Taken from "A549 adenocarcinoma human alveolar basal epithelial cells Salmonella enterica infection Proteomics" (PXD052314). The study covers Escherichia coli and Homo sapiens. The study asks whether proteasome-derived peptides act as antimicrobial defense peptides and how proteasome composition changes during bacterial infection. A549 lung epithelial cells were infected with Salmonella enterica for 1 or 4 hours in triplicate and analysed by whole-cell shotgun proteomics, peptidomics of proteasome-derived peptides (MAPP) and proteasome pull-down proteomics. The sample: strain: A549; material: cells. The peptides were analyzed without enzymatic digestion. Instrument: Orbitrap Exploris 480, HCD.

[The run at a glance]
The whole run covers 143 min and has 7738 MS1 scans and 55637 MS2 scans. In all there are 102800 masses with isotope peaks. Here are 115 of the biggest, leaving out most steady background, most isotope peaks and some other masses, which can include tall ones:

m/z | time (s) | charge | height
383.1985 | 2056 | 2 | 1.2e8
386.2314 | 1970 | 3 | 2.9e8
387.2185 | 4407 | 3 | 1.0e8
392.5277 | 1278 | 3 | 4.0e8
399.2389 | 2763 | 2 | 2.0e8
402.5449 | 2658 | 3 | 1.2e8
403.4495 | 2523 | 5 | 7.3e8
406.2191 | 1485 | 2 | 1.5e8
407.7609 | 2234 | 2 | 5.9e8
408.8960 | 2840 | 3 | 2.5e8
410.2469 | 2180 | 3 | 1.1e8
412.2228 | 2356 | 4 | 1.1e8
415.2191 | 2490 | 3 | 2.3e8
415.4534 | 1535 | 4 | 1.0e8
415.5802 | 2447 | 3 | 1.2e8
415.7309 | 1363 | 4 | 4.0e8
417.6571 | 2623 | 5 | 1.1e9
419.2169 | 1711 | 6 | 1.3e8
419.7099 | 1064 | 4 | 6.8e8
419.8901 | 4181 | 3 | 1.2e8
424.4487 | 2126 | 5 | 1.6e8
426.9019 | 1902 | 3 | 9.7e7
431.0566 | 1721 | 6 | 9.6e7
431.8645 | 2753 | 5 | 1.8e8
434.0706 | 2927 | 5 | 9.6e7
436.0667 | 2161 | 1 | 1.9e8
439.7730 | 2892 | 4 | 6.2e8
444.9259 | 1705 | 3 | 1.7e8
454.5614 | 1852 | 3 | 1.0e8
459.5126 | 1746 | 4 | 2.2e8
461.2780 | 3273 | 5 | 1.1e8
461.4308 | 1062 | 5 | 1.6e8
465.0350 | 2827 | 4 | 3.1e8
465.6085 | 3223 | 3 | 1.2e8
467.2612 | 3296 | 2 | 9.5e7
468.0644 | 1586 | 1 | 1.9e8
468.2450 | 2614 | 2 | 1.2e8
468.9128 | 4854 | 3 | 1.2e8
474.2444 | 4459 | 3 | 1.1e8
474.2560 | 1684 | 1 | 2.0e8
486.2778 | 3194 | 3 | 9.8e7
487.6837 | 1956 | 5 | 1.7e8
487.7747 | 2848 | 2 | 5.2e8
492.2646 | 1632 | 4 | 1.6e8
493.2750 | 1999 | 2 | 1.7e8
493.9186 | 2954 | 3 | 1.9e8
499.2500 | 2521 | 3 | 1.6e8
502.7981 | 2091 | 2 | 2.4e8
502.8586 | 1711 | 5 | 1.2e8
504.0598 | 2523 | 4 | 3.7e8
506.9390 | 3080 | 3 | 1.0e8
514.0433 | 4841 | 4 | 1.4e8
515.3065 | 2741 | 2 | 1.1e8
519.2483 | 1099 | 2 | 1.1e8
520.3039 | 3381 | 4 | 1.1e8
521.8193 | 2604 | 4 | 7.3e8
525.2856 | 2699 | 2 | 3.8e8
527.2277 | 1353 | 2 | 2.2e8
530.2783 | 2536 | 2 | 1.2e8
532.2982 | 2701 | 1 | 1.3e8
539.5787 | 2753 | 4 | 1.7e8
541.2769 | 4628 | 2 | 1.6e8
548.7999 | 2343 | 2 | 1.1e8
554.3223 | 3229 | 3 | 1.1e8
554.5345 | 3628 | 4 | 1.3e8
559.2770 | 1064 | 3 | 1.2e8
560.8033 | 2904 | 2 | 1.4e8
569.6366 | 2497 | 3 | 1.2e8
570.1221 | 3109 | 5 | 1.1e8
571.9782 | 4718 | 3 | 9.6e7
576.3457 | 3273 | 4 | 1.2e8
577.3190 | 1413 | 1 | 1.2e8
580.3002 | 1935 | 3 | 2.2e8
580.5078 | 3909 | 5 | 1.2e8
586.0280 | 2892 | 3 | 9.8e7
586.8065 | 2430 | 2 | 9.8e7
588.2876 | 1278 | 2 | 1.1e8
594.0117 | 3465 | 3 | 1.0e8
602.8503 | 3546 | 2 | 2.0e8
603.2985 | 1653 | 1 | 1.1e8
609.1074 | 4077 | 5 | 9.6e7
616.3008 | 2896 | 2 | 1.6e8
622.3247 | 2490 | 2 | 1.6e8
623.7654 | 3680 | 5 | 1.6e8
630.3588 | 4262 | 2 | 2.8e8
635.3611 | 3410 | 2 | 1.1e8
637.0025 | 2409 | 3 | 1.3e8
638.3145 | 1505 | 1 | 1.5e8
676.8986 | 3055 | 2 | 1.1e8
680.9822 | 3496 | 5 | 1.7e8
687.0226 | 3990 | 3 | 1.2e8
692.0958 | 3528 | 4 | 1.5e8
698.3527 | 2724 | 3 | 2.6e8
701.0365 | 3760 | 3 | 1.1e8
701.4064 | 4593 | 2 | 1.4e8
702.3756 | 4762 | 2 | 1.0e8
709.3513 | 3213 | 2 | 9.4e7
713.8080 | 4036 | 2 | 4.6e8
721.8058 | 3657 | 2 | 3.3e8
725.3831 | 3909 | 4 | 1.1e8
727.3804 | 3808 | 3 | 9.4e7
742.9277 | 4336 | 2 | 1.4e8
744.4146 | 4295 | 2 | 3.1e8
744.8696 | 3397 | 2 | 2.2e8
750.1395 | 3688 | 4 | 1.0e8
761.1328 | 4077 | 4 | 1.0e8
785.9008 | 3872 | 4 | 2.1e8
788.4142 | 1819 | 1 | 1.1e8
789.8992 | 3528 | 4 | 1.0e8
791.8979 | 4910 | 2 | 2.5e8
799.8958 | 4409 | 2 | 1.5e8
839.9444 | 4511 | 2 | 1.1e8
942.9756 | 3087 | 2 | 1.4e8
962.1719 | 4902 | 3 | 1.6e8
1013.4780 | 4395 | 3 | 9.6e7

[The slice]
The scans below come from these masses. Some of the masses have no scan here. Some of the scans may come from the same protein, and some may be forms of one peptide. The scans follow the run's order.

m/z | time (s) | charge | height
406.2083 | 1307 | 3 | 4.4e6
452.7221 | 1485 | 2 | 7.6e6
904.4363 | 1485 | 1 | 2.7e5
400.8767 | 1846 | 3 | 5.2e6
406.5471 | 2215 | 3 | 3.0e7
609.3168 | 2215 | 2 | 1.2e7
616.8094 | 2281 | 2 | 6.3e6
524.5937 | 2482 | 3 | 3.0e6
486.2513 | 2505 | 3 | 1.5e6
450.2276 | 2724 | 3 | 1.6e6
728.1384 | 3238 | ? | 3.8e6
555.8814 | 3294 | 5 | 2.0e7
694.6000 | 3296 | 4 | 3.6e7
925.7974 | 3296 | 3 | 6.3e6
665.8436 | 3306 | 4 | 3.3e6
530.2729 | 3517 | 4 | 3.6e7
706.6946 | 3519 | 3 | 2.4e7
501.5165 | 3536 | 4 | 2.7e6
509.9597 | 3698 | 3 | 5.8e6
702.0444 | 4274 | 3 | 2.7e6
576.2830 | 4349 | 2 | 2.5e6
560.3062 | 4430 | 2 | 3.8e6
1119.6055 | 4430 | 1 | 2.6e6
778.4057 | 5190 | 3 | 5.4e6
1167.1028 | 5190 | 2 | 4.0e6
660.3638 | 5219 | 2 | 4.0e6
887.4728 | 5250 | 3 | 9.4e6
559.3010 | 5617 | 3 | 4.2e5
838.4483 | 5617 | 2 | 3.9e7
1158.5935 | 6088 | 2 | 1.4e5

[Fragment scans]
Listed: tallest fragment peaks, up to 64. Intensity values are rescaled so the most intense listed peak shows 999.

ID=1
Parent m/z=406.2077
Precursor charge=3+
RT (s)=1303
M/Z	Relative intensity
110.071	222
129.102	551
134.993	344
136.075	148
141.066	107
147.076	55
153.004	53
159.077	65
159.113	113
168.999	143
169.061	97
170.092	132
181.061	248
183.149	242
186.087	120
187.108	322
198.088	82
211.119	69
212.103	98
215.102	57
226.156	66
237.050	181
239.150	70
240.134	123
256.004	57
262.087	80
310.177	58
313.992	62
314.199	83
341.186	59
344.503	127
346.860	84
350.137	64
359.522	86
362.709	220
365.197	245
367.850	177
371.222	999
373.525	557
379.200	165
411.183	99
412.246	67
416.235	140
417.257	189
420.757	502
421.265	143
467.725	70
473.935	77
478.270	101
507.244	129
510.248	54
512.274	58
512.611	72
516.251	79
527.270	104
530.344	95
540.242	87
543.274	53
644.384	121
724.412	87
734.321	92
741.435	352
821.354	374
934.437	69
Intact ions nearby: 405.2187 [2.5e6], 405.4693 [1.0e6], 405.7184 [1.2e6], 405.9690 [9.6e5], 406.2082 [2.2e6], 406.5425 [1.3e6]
Matched peaks: y3 at 417.257; y4 at 530.344; y5 at 644.384; y6 at 741.435; y6++ at 371.222; y7++ at 420.757; y8++ at 478.270; b2 at 262.087; y6-NH3 at 724.412; y6-NH3++ at 362.709; y7-NH3++ at 412.246; y9-NH3++ at 543.274; b2-CH4SO at 198.088
Suggested sequence: NM(ox)DVPNIKRN (99%)
Source protein: Eukaryotic translation initiation factor 5A-1 (EIF5A, P63241) (or a close relative)

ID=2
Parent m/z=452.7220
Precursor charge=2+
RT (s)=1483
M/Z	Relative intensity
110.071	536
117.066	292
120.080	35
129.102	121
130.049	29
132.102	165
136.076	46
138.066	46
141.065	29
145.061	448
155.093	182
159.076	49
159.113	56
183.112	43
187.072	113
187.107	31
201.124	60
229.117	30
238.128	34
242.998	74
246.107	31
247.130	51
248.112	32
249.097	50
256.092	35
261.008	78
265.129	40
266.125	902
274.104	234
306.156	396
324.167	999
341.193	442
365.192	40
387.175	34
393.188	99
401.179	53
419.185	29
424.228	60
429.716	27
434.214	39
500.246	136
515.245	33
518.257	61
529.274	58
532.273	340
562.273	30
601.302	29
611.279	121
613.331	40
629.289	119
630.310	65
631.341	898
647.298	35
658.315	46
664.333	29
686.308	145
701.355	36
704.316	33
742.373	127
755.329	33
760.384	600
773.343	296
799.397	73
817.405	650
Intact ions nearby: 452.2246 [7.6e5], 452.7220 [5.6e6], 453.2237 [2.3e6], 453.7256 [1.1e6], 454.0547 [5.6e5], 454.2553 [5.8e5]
Matched peaks: y1 at 132.102; y2 at 247.130; y4 at 532.273; y5 at 631.341; y6 at 760.384; y7 at 817.405; b2 at 145.061; b3 at 274.104; b5 at 529.274; b6 at 658.315; b7 at 773.343; b7++ at 387.175; y2-H2O at 229.117; y4-NH3 at 515.245; y5-H2O at 613.331; y6-H2O at 742.373; y7-H2O at 799.397; b3-H2O at 256.092; b7-H2O at 755.329; a2 at 117.066; a3 at 246.107; internal GE-CO at 159.076; internal GE at 187.072; internal RED at 401.179; internal VRED at 500.246
Suggested sequence: SGEVREDL (99%)
Source protein: Eukaryotic translation initiation factor 5A-1 (EIF5A, P63241)

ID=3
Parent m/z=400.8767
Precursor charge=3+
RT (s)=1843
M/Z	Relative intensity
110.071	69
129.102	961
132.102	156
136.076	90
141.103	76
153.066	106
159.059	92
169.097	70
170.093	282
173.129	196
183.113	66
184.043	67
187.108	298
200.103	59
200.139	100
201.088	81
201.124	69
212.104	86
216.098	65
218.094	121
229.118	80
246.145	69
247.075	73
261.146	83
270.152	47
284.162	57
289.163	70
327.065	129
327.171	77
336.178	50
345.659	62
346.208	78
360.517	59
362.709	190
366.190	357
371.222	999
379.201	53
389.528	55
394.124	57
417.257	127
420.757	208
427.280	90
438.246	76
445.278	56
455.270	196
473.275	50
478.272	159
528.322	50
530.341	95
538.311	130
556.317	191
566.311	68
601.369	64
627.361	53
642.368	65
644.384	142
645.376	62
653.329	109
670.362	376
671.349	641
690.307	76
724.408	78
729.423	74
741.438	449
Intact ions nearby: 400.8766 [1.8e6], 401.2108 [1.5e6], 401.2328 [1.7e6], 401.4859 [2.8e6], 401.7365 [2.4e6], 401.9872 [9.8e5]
Relative to scan 1, this peptide measures about 15.99 Da lighter. Recurring here: that scan's y3, y4, y5, y6, y6++, y7++ and y8++.
Matched peaks: y2 at 289.163; y3 at 417.257; y4 at 530.341; y5 at 644.384; y6 at 741.438; y6++ at 371.222; y7++ at 420.757; y8++ at 478.272; y5-NH3 at 627.361; y6-NH3 at 724.408; y6-NH3++ at 362.709; a2 at 218.094
Suggested sequence: NMDVPNIKRN (99%)
Source protein: Eukaryotic translation initiation factor 5A-1 (EIF5A, P63241) (or a close relative)

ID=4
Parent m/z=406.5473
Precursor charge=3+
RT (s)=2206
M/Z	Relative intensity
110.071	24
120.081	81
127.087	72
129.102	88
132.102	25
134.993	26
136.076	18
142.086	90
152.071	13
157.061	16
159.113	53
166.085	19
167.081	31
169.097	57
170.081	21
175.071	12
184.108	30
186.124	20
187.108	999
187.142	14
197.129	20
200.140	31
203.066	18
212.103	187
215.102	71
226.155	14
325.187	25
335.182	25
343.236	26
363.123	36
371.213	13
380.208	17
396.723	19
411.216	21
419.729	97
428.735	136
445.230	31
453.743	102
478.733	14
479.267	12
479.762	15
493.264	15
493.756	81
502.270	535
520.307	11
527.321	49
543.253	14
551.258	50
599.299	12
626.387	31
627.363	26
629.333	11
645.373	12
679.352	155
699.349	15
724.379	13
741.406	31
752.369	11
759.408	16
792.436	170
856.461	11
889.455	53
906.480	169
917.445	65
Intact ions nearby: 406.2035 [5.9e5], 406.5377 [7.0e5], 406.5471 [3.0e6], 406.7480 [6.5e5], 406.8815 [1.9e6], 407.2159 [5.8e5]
Matched peaks: y1 at 166.085; y4 at 551.258; y5 at 679.352; y6 at 792.436; y6++ at 396.723; y7 at 906.480; y7++ at 453.743; y8++ at 502.270; y8+++ at 335.182; b2 at 215.102; y7-NH3 at 889.455; y7-NH3++ at 445.230; y8-H2O++ at 493.264; y8-NH3++ at 493.756; b6-H2O++ at 325.187; a2 at 187.108; internal PN-CO at 184.108; internal VP at 197.129; internal PN at 212.103; imm. F at 120.081
Suggested sequence: DVPNIKRNDF (99%)
Source protein: Eukaryotic translation initiation factor 5A-1 (EIF5A, P63241) (or a close relative)

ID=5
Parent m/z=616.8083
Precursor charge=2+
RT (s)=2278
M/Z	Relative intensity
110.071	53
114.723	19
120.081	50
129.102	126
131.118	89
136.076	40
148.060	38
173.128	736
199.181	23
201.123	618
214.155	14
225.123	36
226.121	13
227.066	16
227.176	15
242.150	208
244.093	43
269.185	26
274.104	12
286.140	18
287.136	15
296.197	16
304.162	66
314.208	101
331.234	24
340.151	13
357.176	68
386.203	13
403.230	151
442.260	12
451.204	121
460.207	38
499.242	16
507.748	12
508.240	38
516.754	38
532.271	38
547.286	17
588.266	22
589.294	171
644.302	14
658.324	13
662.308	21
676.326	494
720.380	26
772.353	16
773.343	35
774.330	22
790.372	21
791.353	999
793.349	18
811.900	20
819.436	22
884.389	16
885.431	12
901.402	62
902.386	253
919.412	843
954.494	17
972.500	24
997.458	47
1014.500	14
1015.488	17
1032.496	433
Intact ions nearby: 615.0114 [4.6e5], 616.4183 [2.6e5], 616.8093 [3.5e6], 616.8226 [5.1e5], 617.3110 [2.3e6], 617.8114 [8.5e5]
Matched peaks: y1 at 148.060; y2 at 304.162; y3 at 403.230; y4 at 532.271; y5 at 589.294; y6 at 676.326; y7 at 791.353; y8 at 919.412; y8++ at 460.207; y9 at 1032.496; y9++ at 516.754; b2 at 201.123; b3 at 314.208; y2-NH3 at 287.136; y3-NH3 at 386.203; y7-H2O at 773.343; y7-NH3 at 774.330; y8-H2O at 901.402; y8-NH3 at 902.386; y8-H2O++ at 451.204; y9-H2O++ at 507.748; y9-NH3++ at 508.240; b3-H2O at 296.197; a2 at 173.128; internal LL-CO at 199.181; internal LQ-CO at 214.155; internal LL at 227.176; internal LQ at 242.150; internal QD at 244.093; internal SGE at 274.104; internal GEV at 286.140; internal LQD at 357.176
Suggested sequence: SLLQDSGEVRE (99%)
Source protein: Eukaryotic translation initiation factor 5A-1 (EIF5A, P63241)

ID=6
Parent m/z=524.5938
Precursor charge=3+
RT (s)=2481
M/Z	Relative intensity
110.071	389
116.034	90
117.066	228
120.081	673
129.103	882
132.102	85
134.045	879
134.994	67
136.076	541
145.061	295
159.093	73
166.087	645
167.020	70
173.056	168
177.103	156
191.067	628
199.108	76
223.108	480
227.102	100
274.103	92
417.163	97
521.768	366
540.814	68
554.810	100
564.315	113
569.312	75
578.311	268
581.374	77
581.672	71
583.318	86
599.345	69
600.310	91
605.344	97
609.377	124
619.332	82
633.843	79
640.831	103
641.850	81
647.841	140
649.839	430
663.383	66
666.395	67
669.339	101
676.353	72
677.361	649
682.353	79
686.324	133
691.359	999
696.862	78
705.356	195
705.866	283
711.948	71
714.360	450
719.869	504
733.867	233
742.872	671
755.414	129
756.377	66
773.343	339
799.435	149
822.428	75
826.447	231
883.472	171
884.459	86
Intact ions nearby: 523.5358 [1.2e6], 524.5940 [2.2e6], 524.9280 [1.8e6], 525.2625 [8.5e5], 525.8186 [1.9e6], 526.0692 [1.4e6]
Against scan 2, the neutral mass is about 667.33 Da heavier. Shared peaks include scan 2's b2, b3 and b7. Shifted by that mass: that scan's y1 to 799.435 (y7 here).
Matched peaks: y1 at 134.045; y2 at 191.067; y4 at 417.163; y7 at 799.435; y10++ at 600.310; y11++ at 649.839; y12++ at 714.360; y13++ at 742.872; b2 at 145.061; b3 at 274.103; b7 at 773.343; b9++ at 521.768; b10++ at 578.311; b12++ at 691.359; b13++ at 719.869; y1-H2O at 116.034; y2-H2O at 173.056; y11-H2O++ at 640.831; y12-H2O++ at 705.356; y13-H2O++ at 733.867; b12-H2O++ at 682.353; a2 at 117.066; internal PE-CO at 199.108; internal PE at 227.102
Suggested sequence: SGEVREDLRLPEGD (99%)
Source protein: Eukaryotic translation initiation factor 5A-1 (EIF5A, P63241)

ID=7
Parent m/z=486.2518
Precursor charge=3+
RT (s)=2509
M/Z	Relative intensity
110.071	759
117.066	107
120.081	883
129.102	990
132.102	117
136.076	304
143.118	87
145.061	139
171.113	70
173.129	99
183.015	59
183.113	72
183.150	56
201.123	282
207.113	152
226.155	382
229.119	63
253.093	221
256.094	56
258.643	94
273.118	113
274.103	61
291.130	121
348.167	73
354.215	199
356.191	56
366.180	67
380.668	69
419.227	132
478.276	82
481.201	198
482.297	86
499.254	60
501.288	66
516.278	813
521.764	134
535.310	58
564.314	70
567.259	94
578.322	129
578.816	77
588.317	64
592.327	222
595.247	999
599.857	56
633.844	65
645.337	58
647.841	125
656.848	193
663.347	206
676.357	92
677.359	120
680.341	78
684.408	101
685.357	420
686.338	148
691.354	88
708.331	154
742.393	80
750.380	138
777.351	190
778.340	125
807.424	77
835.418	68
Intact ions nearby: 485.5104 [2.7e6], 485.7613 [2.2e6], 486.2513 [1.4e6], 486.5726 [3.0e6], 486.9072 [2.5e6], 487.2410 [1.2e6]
Relative to scan 6, this peptide measures about 115.03 Da lighter. Shared peaks include that scan's b2, b3, b9++ and b12++. Shifted by that mass, divided by the ion's charge: that scan's y7 to 684.408 (y6 here), y11++ to 592.327 (y10++ here), y12++ to 656.848 (y11++ here), y13++ to 685.357 (y12++ here).
Matched peaks: y6 at 684.408; y10++ at 592.327; y11++ at 656.848; y12++ at 685.357; b2 at 145.061; b3 at 274.103; b9++ at 521.764; b12++ at 691.354; y11-H2O++ at 647.841; y12-H2O++ at 676.357; b3-H2O at 256.094; a2 at 117.066
Suggested sequence: SGEVREDLRLPEG (90%)
Source protein: Eukaryotic translation initiation factor 5A-1 (EIF5A, P63241)
Likely also present: HDLDNISFPKQGS/3 at m/z 486.57, with b2 at 253.093; y3 at 291.130; b3 at 366.180; y4 at 419.227; b4 at 481.201; y5 at 516.278; b5 at 595.247; y6 at 663.347; b6 at 708.331; y7 at 750.380

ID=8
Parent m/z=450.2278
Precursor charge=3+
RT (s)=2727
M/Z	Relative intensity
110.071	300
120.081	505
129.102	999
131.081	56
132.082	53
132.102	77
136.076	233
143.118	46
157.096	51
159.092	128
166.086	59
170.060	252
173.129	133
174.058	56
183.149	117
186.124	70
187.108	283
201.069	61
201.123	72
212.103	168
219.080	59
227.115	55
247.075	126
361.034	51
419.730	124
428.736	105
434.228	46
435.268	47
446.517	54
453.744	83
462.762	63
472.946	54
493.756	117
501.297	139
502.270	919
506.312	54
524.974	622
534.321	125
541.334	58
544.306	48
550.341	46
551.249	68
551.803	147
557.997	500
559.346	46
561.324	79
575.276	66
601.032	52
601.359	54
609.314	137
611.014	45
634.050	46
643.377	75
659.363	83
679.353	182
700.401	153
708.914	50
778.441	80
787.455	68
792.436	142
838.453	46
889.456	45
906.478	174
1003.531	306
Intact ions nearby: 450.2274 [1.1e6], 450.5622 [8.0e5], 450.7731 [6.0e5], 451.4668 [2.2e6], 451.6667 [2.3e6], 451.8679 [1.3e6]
Compared with scan 4, this peptide measures about 131.04 Da heavier. Recurring here: scan 4's y1, y5, y6, y7, y7++ and y8++.
Matched peaks: y1 at 166.086; y5 at 679.353; y6 at 792.436; y7 at 906.478; y7++ at 453.744; y8 at 1003.531; y8++ at 502.270; y9++ at 551.803; y10++ at 609.314; b2 at 247.075; y7-NH3 at 889.456; y8-NH3++ at 493.756; a2 at 219.080; imm. F at 120.081
Suggested sequence: MDVPNIKRNDF (99%)
Source protein: Eukaryotic translation initiation factor 5A-1 (EIF5A, P63241) (or a close relative)

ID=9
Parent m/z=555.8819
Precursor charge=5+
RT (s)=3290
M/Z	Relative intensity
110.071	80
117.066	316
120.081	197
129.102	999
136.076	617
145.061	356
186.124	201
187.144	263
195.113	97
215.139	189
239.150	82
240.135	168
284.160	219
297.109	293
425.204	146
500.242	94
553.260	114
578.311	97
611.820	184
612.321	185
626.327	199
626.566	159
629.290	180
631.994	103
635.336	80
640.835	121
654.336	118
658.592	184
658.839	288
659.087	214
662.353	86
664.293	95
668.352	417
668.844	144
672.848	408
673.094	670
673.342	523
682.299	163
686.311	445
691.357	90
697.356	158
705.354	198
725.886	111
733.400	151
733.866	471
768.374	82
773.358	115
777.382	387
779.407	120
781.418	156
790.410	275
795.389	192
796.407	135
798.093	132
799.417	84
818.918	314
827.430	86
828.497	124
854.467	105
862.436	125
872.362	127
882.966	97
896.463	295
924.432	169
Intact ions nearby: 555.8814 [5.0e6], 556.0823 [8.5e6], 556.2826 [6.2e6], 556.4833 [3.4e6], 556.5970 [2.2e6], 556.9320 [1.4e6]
Relative to scan 6, this peptide measures about 1203.61 Da heavier. Shared peaks include scan 6's b2, b10++ and b12++.
Matched peaks: y2 at 297.109; y3 at 425.204; y4 at 553.260; y5 at 682.299; y6 at 795.389; y7 at 924.432; y10++ at 611.820; y17+++ at 668.352; b2 at 145.061; b10++ at 578.311; b12++ at 691.357; b14++ at 777.382; b16++ at 862.436; y5-H2O at 664.293; b14-H2O++ at 768.374; a2 at 117.066; imm. Y at 136.076; y10++ isotope at 612.321
Suggested sequence: SGEVREDLRLPEGDLGKEIEQKYD (99%)
Source protein: Eukaryotic translation initiation factor 5A-1 (EIF5A, P63241)

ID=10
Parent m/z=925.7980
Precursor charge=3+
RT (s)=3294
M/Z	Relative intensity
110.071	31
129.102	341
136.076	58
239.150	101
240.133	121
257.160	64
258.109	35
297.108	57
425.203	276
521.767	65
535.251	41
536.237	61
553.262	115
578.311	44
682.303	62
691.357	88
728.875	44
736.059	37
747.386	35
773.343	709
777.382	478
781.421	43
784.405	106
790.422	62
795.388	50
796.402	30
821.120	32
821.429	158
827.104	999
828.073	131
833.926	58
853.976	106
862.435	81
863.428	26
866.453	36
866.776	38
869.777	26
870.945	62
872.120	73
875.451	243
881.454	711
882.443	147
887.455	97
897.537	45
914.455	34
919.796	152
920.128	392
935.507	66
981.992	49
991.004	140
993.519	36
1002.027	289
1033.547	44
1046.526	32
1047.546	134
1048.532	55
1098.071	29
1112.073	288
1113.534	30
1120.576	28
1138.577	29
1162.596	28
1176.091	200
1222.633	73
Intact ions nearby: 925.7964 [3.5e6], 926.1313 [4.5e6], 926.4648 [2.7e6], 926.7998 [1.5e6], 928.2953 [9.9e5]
Same neutral mass as scan 9, in a different charge state and at about the same time. The peaks in common include scan 9's b12++, b14++, b16++, y2, y3, y4, y5 and y6.
Matched peaks: y2 at 297.108; y3 at 425.203; y4 at 553.262; y5 at 682.303; y6 at 795.388; y10 at 1222.633; y17++ at 1002.027; b7 at 773.343; b9++ at 521.767; b10++ at 578.311; b12++ at 691.357; b14++ at 777.382; b15++ at 833.926; b16++ at 862.435; b18++ at 991.004; b19++ at 1047.546; b20++ at 1112.073; b21++ at 1176.091; y4-H2O at 535.251; y4-NH3 at 536.237; y17-NH3++ at 993.519; b10-NH3 at 1138.577; b18-H2O++ at 981.992; precursor-H2O+++ at 919.796; precursor-NH3+++ at 920.128; internal QK at 257.160; internal EQ at 258.109; imm. Y at 136.076
Suggested sequence: SGEVREDLRLPEGDLGKEIEQKYD (99%)
Source protein: Eukaryotic translation initiation factor 5A-1 (EIF5A, P63241)

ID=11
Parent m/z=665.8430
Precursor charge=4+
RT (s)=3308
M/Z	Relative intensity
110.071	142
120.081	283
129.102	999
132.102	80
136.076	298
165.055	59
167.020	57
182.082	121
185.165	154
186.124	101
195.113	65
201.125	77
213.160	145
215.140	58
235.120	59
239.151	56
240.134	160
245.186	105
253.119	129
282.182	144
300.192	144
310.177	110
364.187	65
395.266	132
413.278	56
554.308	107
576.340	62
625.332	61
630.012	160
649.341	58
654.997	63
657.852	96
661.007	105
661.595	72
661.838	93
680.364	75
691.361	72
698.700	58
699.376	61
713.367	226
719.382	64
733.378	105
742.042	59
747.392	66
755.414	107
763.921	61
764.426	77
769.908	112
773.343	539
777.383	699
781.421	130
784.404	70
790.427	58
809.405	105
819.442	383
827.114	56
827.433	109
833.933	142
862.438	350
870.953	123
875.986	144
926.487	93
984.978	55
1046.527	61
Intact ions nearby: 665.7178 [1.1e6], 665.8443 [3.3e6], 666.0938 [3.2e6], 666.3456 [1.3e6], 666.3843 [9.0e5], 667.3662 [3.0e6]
Relative to scan 10, this peptide measures about 115.03 Da lighter. Shared peaks include that scan's b7, b12++, b14++, b15++ and b16++. Moved by the same mass: scan 10's y2 to 182.082 (y1 here), y3 to 310.177 (y2 here), y6 to 680.364 (y5 here).
Matched peaks: y1 at 182.082; y2 at 310.177; y5 at 680.364; y6 at 809.405; y9++ at 554.308; y16+++ at 630.012; b7 at 773.343; b12++ at 691.361; b14++ at 777.383; b15++ at 833.933; b16++ at 862.438; b17++ at 926.487; b18+++ at 661.007; b19+++ at 698.700; b21+++ at 784.404; precursor-NH3++++ at 661.595; imm. Y at 136.076
Suggested sequence: SGEVREDLRLPEGDLGKEIEQKY (90%)
Source protein: Eukaryotic translation initiation factor 5A-1 (EIF5A, P63241)

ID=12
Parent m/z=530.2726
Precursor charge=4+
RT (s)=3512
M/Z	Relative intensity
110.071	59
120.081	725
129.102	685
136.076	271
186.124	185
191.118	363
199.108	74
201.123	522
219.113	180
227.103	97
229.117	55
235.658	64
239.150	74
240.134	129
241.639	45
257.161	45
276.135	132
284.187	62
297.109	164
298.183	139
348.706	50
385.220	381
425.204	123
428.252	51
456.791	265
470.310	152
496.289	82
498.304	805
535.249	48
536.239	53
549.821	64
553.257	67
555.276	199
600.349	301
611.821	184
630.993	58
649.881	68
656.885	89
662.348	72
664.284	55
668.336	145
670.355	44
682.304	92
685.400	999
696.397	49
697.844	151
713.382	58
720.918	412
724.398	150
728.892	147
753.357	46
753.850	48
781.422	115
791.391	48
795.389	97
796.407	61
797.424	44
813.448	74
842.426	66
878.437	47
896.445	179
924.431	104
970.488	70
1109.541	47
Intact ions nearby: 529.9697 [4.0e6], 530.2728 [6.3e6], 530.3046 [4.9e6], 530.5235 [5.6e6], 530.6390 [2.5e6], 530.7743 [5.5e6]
Relative to scan 10, this peptide measures about 657.31 Da lighter. The peaks in common include that scan's y2, y3, y4, y5 and y6. Shifted by that mass, divided by the ion's charge: scan 10's b18++ to 662.348 (b12++ here).
Matched peaks: y2 at 297.109; y3 at 425.204; y4 at 553.257; y5 at 682.304; y6 at 795.389; y7 at 924.431; y9 at 1109.541; y9++ at 555.276; y10++ at 611.821; y12++ at 697.844; b2 at 229.117; b3 at 385.220; b4 at 498.304; b5++ at 298.183; b6 at 724.398; b7 at 781.422; b8 at 896.445; b12++ at 662.348; y4-H2O at 535.249; y4-NH3 at 536.239; y13-H2O++ at 753.357; y13-NH3++ at 753.850; b8-H2O at 878.437; a2 at 201.123; a4 at 470.310; internal GK at 186.124; internal PE-CO at 199.108; internal PE at 227.103; internal QK at 257.161; internal LGKE at 428.252; internal RLPE at 496.289; imm. Y at 136.076
Suggested sequence: DLRLPEGDLGKEIEQKYD (99%)
Source protein: Eukaryotic translation initiation factor 5A-1 (EIF5A, P63241) (or a close relative)

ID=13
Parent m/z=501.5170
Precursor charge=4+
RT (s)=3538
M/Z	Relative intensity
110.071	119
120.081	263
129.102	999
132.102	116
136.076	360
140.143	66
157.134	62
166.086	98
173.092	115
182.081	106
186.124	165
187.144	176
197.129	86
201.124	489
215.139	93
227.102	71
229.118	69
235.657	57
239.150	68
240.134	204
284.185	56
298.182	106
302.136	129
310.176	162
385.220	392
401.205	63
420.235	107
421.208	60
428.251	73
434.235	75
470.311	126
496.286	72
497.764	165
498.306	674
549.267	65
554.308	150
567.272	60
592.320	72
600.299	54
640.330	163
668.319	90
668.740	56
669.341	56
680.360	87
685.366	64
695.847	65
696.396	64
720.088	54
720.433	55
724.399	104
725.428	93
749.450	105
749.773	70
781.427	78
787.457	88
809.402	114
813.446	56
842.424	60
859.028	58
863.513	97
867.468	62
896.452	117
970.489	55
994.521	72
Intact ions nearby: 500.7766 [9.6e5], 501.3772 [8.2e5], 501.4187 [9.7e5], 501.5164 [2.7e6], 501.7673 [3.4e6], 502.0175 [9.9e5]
Compared with scan 12, the neutral mass is about 115.02 Da lighter. The peaks in common include scan 12's b2, b3, b4, b5++, b6, b7 and b8. Moved by the same mass: scan 12's y2 to 182.081 (y1 here), y3 to 310.176 (y2 here), y5 to 567.272 (y4 here), y6 to 680.360 (y5 here), y7 to 809.402 (y6 here).
Matched peaks: y1 at 182.081; y2 at 310.176; y4 at 567.272; y5 at 680.360; y6 at 809.402; y8 at 994.521; y8++ at 497.764; y9++ at 554.308; y11++ at 640.330; y15+++ at 592.320; b2 at 229.118; b3 at 385.220; b4 at 498.306; b5++ at 298.182; b6 at 724.399; b7 at 781.427; b8 at 896.452; y3-NH3 at 421.208; y4-H2O at 549.267; y12-H2O++ at 695.847; a2 at 201.124; a4 at 470.311; internal GK at 186.124; internal PE at 227.102; internal LGKE at 428.251; internal RLPE at 496.286; imm. Y at 136.076
Suggested sequence: DLRLPEGDLGKEIEQKY (99%)
Source protein: Eukaryotic translation initiation factor 5A-1 (EIF5A, P63241) (or a close relative)

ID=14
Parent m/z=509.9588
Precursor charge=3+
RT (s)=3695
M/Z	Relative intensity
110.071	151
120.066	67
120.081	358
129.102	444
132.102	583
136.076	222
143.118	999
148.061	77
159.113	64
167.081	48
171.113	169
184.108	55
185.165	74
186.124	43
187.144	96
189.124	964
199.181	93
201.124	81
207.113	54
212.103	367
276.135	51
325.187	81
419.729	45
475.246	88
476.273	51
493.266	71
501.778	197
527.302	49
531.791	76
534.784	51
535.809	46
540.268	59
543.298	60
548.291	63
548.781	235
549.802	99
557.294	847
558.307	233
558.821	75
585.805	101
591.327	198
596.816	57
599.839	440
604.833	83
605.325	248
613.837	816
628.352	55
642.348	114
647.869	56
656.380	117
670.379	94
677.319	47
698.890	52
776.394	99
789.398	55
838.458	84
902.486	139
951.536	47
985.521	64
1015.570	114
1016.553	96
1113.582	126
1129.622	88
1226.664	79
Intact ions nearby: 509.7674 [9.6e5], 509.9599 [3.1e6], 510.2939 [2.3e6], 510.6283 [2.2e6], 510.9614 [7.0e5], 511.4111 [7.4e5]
Matched peaks: y1 at 132.102; y2 at 189.124; b2 at 212.103; b3 at 325.187; b7 at 838.458; b7++ at 419.729; b8 at 985.521; b8++ at 493.266; b9 at 1113.582; b9++ at 557.294; b10 at 1226.664; b10++ at 613.837; b11++ at 670.379; b12++ at 698.890; y2-H2O at 171.113; b9-H2O++ at 548.291; b9-NH3++ at 548.781; b10-H2O++ at 604.833; b10-NH3++ at 605.325; a2 at 184.108; internal FQ at 276.135; imm. F at 120.081
Suggested sequence: PNIKRNDFQLIGI (99%)
Source protein: Eukaryotic translation initiation factor 5A-1 (EIF5A, P63241) (or a close relative)

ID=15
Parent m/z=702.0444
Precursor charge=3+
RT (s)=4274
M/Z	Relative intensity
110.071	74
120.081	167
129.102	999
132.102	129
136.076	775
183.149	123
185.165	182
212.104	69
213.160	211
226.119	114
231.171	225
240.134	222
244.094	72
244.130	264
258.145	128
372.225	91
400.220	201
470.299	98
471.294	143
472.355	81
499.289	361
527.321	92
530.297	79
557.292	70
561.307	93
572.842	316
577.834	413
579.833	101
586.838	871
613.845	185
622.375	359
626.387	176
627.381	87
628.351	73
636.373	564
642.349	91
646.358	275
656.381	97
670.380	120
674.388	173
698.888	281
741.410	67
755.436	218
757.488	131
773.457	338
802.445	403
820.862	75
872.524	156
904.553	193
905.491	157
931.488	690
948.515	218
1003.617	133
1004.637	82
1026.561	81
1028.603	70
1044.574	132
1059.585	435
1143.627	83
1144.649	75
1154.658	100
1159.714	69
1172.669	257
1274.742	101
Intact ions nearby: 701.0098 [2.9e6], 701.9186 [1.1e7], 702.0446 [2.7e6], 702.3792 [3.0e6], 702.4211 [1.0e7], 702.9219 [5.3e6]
Relative to scan 14, the neutral mass is about 576.26 Da heavier. Recurring here: that scan's b2, b9++, b10++, b11++, b12++ and y1.
Matched peaks: y1 at 132.102; b2 at 212.104; b9++ at 557.292; b10++ at 613.845; b11++ at 670.380; b12++ at 698.888; b13++ at 755.436; b16++ at 905.491; imm. F at 120.081; imm. Y at 136.076
Suggested sequence: PNIKRNDFQLIGIQDGYL (90%)
Source protein: Eukaryotic translation initiation factor 5A-1 (EIF5A, P63241) (or a close relative)
Likely also present: KDGVVFGVEKLVL/2 at m/z 701.92, with y2 at 231.171; b2 at 244.130; b4 at 400.220; b5 at 499.289; b6 at 646.358; y7 at 757.488; b8 at 802.445; y8 at 904.553; b9 at 931.488; y9 at 1003.617; b10 at 1059.585; y11 at 1159.714; b11 at 1172.669; y12 at 1274.742

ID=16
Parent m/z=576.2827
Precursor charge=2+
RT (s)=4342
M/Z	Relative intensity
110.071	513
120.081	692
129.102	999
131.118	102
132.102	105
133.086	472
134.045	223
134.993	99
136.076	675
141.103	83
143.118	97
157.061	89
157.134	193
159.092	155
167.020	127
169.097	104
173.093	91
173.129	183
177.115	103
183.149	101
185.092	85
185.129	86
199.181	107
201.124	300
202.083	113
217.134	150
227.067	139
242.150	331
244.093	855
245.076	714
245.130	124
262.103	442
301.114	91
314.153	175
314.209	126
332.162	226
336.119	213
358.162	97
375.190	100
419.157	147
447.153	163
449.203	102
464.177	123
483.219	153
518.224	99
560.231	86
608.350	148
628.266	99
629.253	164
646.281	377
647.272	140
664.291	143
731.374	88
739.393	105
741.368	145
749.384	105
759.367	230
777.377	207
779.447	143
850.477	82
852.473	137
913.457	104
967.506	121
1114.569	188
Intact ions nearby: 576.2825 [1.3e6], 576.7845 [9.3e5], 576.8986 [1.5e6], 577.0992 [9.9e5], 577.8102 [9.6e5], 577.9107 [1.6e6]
Matched peaks: y1 at 134.045; y2 at 262.103; y3 at 375.190; b2 at 244.093; b3 at 301.114; b4 at 464.177; b6 at 664.291; b7 at 777.377; y2-NH3 at 245.076; y3-NH3 at 358.162; b2-NH3 at 227.067; b4-NH3 at 447.153; b5-NH3 at 560.231; b6-H2O at 646.281; b6-NH3 at 647.272; b7-H2O at 759.367; a7 at 749.384; internal LSL at 314.209; internal DGY at 336.119; internal DGYL at 449.203; imm. Y at 136.076
Suggested sequence: QDGYLSLLQD (99%)
Source protein: Eukaryotic translation initiation factor 5A-1 (EIF5A, P63241) (or a close relative)

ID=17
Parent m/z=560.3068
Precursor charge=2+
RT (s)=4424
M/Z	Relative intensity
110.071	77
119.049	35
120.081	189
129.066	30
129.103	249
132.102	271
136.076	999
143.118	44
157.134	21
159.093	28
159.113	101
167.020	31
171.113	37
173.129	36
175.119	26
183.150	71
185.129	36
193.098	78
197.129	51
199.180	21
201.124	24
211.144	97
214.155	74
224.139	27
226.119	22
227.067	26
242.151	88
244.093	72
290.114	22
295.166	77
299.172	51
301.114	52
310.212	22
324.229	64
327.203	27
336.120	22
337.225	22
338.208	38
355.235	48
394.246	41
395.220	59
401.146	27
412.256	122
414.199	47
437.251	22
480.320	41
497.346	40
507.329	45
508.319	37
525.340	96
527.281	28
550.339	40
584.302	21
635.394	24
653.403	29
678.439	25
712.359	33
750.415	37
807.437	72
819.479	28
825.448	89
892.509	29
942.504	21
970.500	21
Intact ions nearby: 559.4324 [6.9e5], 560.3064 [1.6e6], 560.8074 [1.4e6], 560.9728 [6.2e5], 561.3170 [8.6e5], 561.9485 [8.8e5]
Matched peaks: y1 at 132.102; y2 at 295.166; b2 at 242.151; b3 at 355.235; b4 at 412.256; b5 at 525.340; b6 at 653.403; b8 at 825.448; b2-H2O at 224.139; b3-H2O at 337.225; b3-NH3 at 338.208; b4-H2O at 394.246; b5-H2O at 507.329; b5-NH3 at 508.319; b6-H2O at 635.394; b7-H2O at 750.415; b8-H2O at 807.437; b9-H2O at 970.500; a2 at 214.155; a5 at 497.346; internal IG-CO at 143.118; internal IG at 171.113; internal QD at 244.093; internal GIQ at 299.172; internal QDG at 301.114; internal DGY at 336.120; internal GIQD at 414.199; imm. Y at 136.076
Suggested sequence: QLIGIQDGYL (99%)
Source protein: Eukaryotic translation initiation factor 5A-1 (EIF5A, P63241) (or a close relative)

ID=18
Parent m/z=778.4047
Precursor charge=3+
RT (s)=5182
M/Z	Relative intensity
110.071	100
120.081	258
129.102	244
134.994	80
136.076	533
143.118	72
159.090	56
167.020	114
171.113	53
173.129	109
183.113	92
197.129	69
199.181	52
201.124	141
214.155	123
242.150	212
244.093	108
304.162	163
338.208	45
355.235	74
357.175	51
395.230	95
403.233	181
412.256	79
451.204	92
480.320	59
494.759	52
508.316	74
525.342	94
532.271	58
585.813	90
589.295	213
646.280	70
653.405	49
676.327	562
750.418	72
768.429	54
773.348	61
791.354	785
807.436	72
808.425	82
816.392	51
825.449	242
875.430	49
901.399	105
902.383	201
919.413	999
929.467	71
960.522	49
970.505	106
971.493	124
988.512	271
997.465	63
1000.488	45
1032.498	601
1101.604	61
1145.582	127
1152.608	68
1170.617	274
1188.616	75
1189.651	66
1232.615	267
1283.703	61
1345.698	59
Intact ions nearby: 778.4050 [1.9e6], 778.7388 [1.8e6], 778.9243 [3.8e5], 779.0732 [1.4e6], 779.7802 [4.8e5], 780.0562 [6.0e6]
Compared with scan 5, this peptide measures about 1100.59 Da heavier. Shared peaks include scan 5's y2, y3, y4, y5, y6, y7, y8 and y9.
Matched peaks: y2 at 304.162; y3 at 403.233; y4 at 532.271; y5 at 589.295; y6 at 676.327; y7 at 791.354; y8 at 919.413; y9 at 1032.498; y10 at 1145.582; y11 at 1232.615; y12 at 1345.698; b2 at 242.150; b3 at 355.235; b4 at 412.256; b5 at 525.342; b6 at 653.405; b7 at 768.429; b8 at 825.449; b9 at 988.512; b10 at 1101.604; y7-H2O at 773.348; y8-H2O at 901.399; y8-NH3 at 902.383; y8-H2O++ at 451.204; b3-NH3 at 338.208; b4-NH3 at 395.230; b5-NH3 at 508.316; b7-H2O at 750.418; b8-H2O at 807.436; b8-NH3 at 808.425; b9-H2O at 970.505; b9-NH3 at 971.493; b11-H2O at 1170.617; b12-H2O at 1283.703; a2 at 214.155; a9 at 960.522; internal IG-CO at 143.118; internal IG at 171.113; internal LS-CO at 173.129; internal LS-H2O at 183.113; internal LS at 201.124; internal QD at 244.093; internal IQD at 357.175; imm. Y at 136.076
Suggested sequence: QLIGIQDGYLSLLQDSGEVRE (99%)
Source protein: Eukaryotic translation initiation factor 5A-1 (EIF5A, P63241)

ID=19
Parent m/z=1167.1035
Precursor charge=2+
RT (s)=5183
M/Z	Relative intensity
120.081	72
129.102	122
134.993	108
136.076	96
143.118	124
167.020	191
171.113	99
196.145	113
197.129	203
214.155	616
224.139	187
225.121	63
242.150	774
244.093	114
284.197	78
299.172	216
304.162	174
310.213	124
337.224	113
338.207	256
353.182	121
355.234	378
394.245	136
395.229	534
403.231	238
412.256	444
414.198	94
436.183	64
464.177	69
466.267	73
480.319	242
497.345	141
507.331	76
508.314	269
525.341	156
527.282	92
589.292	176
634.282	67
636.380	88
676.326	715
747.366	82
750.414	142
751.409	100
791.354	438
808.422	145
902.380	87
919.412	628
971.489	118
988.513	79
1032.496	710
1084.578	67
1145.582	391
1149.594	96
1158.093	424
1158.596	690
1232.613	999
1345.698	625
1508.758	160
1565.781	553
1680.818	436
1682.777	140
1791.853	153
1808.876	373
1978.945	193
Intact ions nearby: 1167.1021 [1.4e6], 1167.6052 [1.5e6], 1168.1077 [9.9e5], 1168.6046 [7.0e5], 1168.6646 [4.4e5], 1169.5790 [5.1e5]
Same neutral mass as scan 18, in a different charge state and at about the same time. Recurring here: that scan's y5, y6, y7, y8, y9, y10, y11 and y12.
Matched peaks: y2 at 304.162; y3 at 403.231; y5 at 589.292; y6 at 676.326; y7 at 791.354; y8 at 919.412; y9 at 1032.496; y10 at 1145.582; y11 at 1232.613; y12 at 1345.698; y13 at 1508.758; y14 at 1565.781; y15 at 1680.818; y16 at 1808.876; b2 at 242.150; b3 at 355.234; b4 at 412.256; b5 at 525.341; b9 at 988.513; y8-NH3 at 902.380; y16-NH3 at 1791.853; b2-H2O at 224.139; b2-NH3 at 225.121; b3-H2O at 337.224; b3-NH3 at 338.207; b4-H2O at 394.245; b4-NH3 at 395.229; b5-H2O at 507.331; b5-NH3 at 508.314; b7-H2O at 750.414; b8-NH3 at 808.422; b9-NH3 at 971.489; b10-NH3 at 1084.578; a2 at 214.155; a5 at 497.345; precursor-H2O++ at 1158.093; precursor-NH3++ at 1158.596; internal IG-CO at 143.118; internal IG at 171.113; internal QD at 244.093; internal LIG at 284.197; internal GIQ at 299.172; internal GIQD at 414.198; internal QDGY at 464.177; imm. Y at 136.076
Suggested sequence: QLIGIQDGYLSLLQDSGEVRE (99%)
Source protein: Eukaryotic translation initiation factor 5A-1 (EIF5A, P63241)

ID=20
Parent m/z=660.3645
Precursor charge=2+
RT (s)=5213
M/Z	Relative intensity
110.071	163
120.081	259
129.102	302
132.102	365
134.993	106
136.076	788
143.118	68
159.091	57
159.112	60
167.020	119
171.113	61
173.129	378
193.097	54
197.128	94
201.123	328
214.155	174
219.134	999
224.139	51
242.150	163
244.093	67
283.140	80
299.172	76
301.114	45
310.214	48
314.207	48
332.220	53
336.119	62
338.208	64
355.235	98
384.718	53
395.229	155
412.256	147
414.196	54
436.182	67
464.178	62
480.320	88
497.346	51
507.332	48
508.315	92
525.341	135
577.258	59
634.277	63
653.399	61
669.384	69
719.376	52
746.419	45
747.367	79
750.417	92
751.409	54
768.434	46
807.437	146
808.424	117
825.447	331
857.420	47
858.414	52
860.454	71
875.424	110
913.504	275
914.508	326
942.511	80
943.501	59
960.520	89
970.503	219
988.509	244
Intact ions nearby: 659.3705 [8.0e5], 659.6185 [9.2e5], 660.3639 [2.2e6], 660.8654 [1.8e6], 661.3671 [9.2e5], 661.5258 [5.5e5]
Compared with scan 17, the neutral mass is about 200.12 Da heavier. Shared peaks include scan 17's b2, b3, b4, b5, b6, b8 and y1.
Matched peaks: y1 at 132.102; y2 at 219.134; y3 at 332.220; b2 at 242.150; b3 at 355.235; b4 at 412.256; b5 at 525.341; b6 at 653.399; b8 at 825.447; b9 at 988.509; y2-H2O at 201.123; y3-H2O at 314.207; b2-H2O at 224.139; b3-NH3 at 338.208; b4-NH3 at 395.229; b5-H2O at 507.332; b5-NH3 at 508.315; b7-H2O at 750.417; b8-H2O at 807.437; b8-NH3 at 808.424; b9-H2O at 970.503; a2 at 214.155; a5 at 497.346; a9 at 960.520; internal IG-CO at 143.118; internal IG at 171.113; internal QD at 244.093; internal GIQ at 299.172; internal QDG at 301.114; internal DGY at 336.119; internal GIQD at 414.196; internal QDGY at 464.178; imm. Y at 136.076
Suggested sequence: QLIGIQDGYLSL (99%)
Source protein: Eukaryotic translation initiation factor 5A-1 (EIF5A, P63241) (or a close relative)

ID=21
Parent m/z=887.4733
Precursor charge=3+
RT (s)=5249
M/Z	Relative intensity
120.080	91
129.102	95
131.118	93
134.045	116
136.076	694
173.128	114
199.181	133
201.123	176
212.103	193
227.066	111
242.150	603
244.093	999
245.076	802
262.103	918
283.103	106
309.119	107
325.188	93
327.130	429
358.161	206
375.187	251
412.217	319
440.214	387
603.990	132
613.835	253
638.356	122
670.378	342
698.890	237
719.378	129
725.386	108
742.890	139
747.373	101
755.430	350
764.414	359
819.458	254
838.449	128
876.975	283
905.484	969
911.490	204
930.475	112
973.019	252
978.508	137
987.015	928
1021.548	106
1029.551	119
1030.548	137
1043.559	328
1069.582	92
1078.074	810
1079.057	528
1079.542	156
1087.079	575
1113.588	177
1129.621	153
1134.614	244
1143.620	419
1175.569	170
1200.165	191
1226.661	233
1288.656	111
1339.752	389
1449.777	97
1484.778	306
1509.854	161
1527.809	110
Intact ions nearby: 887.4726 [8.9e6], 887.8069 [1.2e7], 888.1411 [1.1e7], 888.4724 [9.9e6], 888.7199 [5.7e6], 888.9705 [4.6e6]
Against scan 15, this peptide measures about 556.29 Da heavier. Shared peaks include scan 15's b2, b10++, b11++, b12++, b13++ and b16++.
Matched peaks: y1 at 134.045; y2 at 262.103; y3 at 375.187; b2 at 212.103; b3 at 325.188; b7 at 838.449; b9 at 1113.588; b10 at 1226.661; b10++ at 613.835; b11 at 1339.752; b11++ at 670.378; b12++ at 698.890; b13 at 1509.854; b13++ at 755.430; b14++ at 819.458; b15++ at 876.975; b16++ at 905.484; b17++ at 987.015; b18++ at 1043.559; b19++ at 1087.079; b20++ at 1143.620; b21++ at 1200.165; y2-H2O at 244.093; y2-NH3 at 245.076; y3-NH3 at 358.161; b17-NH3++ at 978.508; b19-H2O++ at 1078.074; b20-H2O++ at 1134.614; internal LS-CO at 173.128; internal LS at 201.123; internal QL at 242.150; imm. F at 120.080; imm. Y at 136.076
Suggested sequence: PNIKRNDFQLIGIQDGYLSLLQD (98%)
Source protein: Eukaryotic translation initiation factor 5A-1 (EIF5A, P63241) (or a close relative)

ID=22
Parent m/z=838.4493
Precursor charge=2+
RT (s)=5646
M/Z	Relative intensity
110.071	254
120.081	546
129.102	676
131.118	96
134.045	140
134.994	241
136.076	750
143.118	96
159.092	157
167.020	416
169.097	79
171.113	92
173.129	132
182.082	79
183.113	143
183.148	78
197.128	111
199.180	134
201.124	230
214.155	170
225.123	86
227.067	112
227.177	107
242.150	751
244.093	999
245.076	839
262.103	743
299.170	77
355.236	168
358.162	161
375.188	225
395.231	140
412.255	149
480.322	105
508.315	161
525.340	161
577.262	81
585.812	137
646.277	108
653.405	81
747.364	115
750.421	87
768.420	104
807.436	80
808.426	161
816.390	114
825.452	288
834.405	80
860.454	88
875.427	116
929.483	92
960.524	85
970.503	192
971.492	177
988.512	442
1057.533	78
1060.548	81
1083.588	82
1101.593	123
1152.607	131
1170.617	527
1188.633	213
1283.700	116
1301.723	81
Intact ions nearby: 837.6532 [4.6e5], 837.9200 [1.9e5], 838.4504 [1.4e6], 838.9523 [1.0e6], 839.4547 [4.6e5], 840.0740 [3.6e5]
Compared with scan 20, this peptide measures about 356.17 Da heavier. Shared peaks include that scan's b2, b3, b4, b5, b6, b8 and b9.
Matched peaks: y1 at 134.045; y2 at 262.103; y3 at 375.188; b2 at 242.150; b3 at 355.236; b4 at 412.255; b5 at 525.340; b6 at 653.405; b7 at 768.420; b8 at 825.452; b9 at 988.512; b10 at 1101.593; b11 at 1188.633; b12 at 1301.723; y2-H2O at 244.093; y2-NH3 at 245.076; y3-NH3 at 358.162; b2-NH3 at 225.123; b4-NH3 at 395.231; b5-NH3 at 508.315; b7-H2O at 750.421; b8-H2O at 807.436; b8-NH3 at 808.426; b9-H2O at 970.503; b9-NH3 at 971.492; b10-H2O at 1083.588; b11-H2O at 1170.617; b12-H2O at 1283.700; a2 at 214.155; internal IG-CO at 143.118; internal IG at 171.113; internal LS-CO at 173.129; internal LS-H2O at 183.113; internal LI-CO at 199.180; internal LS at 201.124; internal LI at 227.177; internal GIQ at 299.170; imm. Y at 136.076
Suggested sequence: QLIGIQDGYLSLLQD (99%)
Source protein: Eukaryotic translation initiation factor 5A-1 (EIF5A, P63241) (or a close relative)

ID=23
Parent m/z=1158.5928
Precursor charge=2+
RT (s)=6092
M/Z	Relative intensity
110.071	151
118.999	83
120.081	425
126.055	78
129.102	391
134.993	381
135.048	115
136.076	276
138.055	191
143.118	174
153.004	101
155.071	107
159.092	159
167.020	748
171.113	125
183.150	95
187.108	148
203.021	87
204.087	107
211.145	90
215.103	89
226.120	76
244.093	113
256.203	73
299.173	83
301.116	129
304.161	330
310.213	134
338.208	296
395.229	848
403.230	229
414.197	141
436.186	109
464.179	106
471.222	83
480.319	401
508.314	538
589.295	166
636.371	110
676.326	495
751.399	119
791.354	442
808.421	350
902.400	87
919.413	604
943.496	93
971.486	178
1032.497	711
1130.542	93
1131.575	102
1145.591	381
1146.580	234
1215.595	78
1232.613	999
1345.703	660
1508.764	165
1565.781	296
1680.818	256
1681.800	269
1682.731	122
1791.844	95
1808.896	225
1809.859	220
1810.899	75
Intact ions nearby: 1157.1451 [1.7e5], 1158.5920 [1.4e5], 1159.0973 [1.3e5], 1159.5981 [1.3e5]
Against scan 18, the neutral mass is about 17.02 Da lighter. Recurring here: scan 18's y5, y6, y7, y8, y9, y10, y11 and y12. Moved by the same mass: scan 18's b3 to 338.208, b4 to 395.229, b5 to 508.314, b6 to 636.371, b7 to 751.399.
Matched peaks: y2 at 304.161; y3 at 403.230; y5 at 589.295; y6 at 676.326; y7 at 791.354; y8 at 919.413; y9 at 1032.497; y10 at 1145.591; y11 at 1232.613; y12 at 1345.703; y13 at 1508.764; y14 at 1565.781; y15 at 1680.818; b3 at 338.208; b4 at 395.229; b5 at 508.314; b6 at 636.371; b7 at 751.399; b8 at 808.421; b9 at 971.486; y11-NH3 at 1215.595; y16-NH3 at 1791.844; a3 at 310.213; a5 at 480.319; a9 at 943.496; internal IG-CO at 143.118; internal IG at 171.113; internal QD at 244.093; internal GIQ at 299.173; internal QDG at 301.116; internal GIQD at 414.197; internal QDGY at 464.179; imm. Y at 136.076
Suggested sequence: (pyro)-QLIGIQDGYLSLLQDSGEVRE (99%)
Source protein: Eukaryotic translation initiation factor 5A-1 (EIF5A, P63241)

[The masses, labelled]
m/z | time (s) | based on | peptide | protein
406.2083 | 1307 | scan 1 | NM(ox)DVPNIKRN | EIF5A (or a close relative)
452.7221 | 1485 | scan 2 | SGEVREDL | EIF5A
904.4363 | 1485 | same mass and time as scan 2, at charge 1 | SGEVREDL | EIF5A
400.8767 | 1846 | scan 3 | NMDVPNIKRN | EIF5A (or a close relative)
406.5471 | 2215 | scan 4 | DVPNIKRNDF | EIF5A (or a close relative)
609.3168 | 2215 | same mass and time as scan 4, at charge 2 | DVPNIKRNDF | EIF5A (or a close relative)
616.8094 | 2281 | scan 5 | SLLQDSGEVRE | EIF5A
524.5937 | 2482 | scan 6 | SGEVREDLRLPEGD | EIF5A
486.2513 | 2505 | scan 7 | SGEVREDLRLPEG | EIF5A
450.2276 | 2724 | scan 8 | MDVPNIKRNDF | EIF5A (or a close relative)
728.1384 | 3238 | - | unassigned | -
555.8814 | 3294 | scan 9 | SGEVREDLRLPEGDLGKEIEQKYD | EIF5A
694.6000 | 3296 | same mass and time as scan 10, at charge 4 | SGEVREDLRLPEGDLGKEIEQKYD | EIF5A
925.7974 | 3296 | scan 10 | SGEVREDLRLPEGDLGKEIEQKYD | EIF5A
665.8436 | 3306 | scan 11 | SGEVREDLRLPEGDLGKEIEQKY | EIF5A
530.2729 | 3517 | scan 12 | DLRLPEGDLGKEIEQKYD | EIF5A (or a close relative)
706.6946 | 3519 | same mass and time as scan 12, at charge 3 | DLRLPEGDLGKEIEQKYD | EIF5A (or a close relative)
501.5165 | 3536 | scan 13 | DLRLPEGDLGKEIEQKY | EIF5A (or a close relative)
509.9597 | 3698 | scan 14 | PNIKRNDFQLIGI | EIF5A (or a close relative)
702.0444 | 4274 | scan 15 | PNIKRNDFQLIGIQDGYL | EIF5A (or a close relative)
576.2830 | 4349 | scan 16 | QDGYLSLLQD | EIF5A (or a close relative)
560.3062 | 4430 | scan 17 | QLIGIQDGYL | EIF5A (or a close relative)
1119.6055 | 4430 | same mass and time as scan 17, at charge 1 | QLIGIQDGYL | EIF5A (or a close relative)
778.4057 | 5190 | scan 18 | QLIGIQDGYLSLLQDSGEVRE | EIF5A
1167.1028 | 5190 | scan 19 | QLIGIQDGYLSLLQDSGEVRE | EIF5A
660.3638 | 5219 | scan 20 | QLIGIQDGYLSL | EIF5A (or a close relative)
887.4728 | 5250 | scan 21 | PNIKRNDFQLIGIQDGYLSLLQD | EIF5A (or a close relative)
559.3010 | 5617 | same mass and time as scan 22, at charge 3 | QLIGIQDGYLSLLQD | EIF5A (or a close relative)
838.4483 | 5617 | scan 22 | QLIGIQDGYLSLLQD | EIF5A (or a close relative)
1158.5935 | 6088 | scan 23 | (pyro)-QLIGIQDGYLSLLQDSGEVRE | EIF5A

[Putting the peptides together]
- Scans 1, 2, 3, 4, 5, 6, 7, 8, 9, 10, 11, 12, 13, 14, 15, 16, 17, 18, 19, 20, 21, 22 and 23: 19 peptides of Eukaryotic translation initiation factor 5A-1 (EIF5A, P63241). These scans cover residues 78-128 of its 154 residues. 12 of the peptides could also come from a close relative.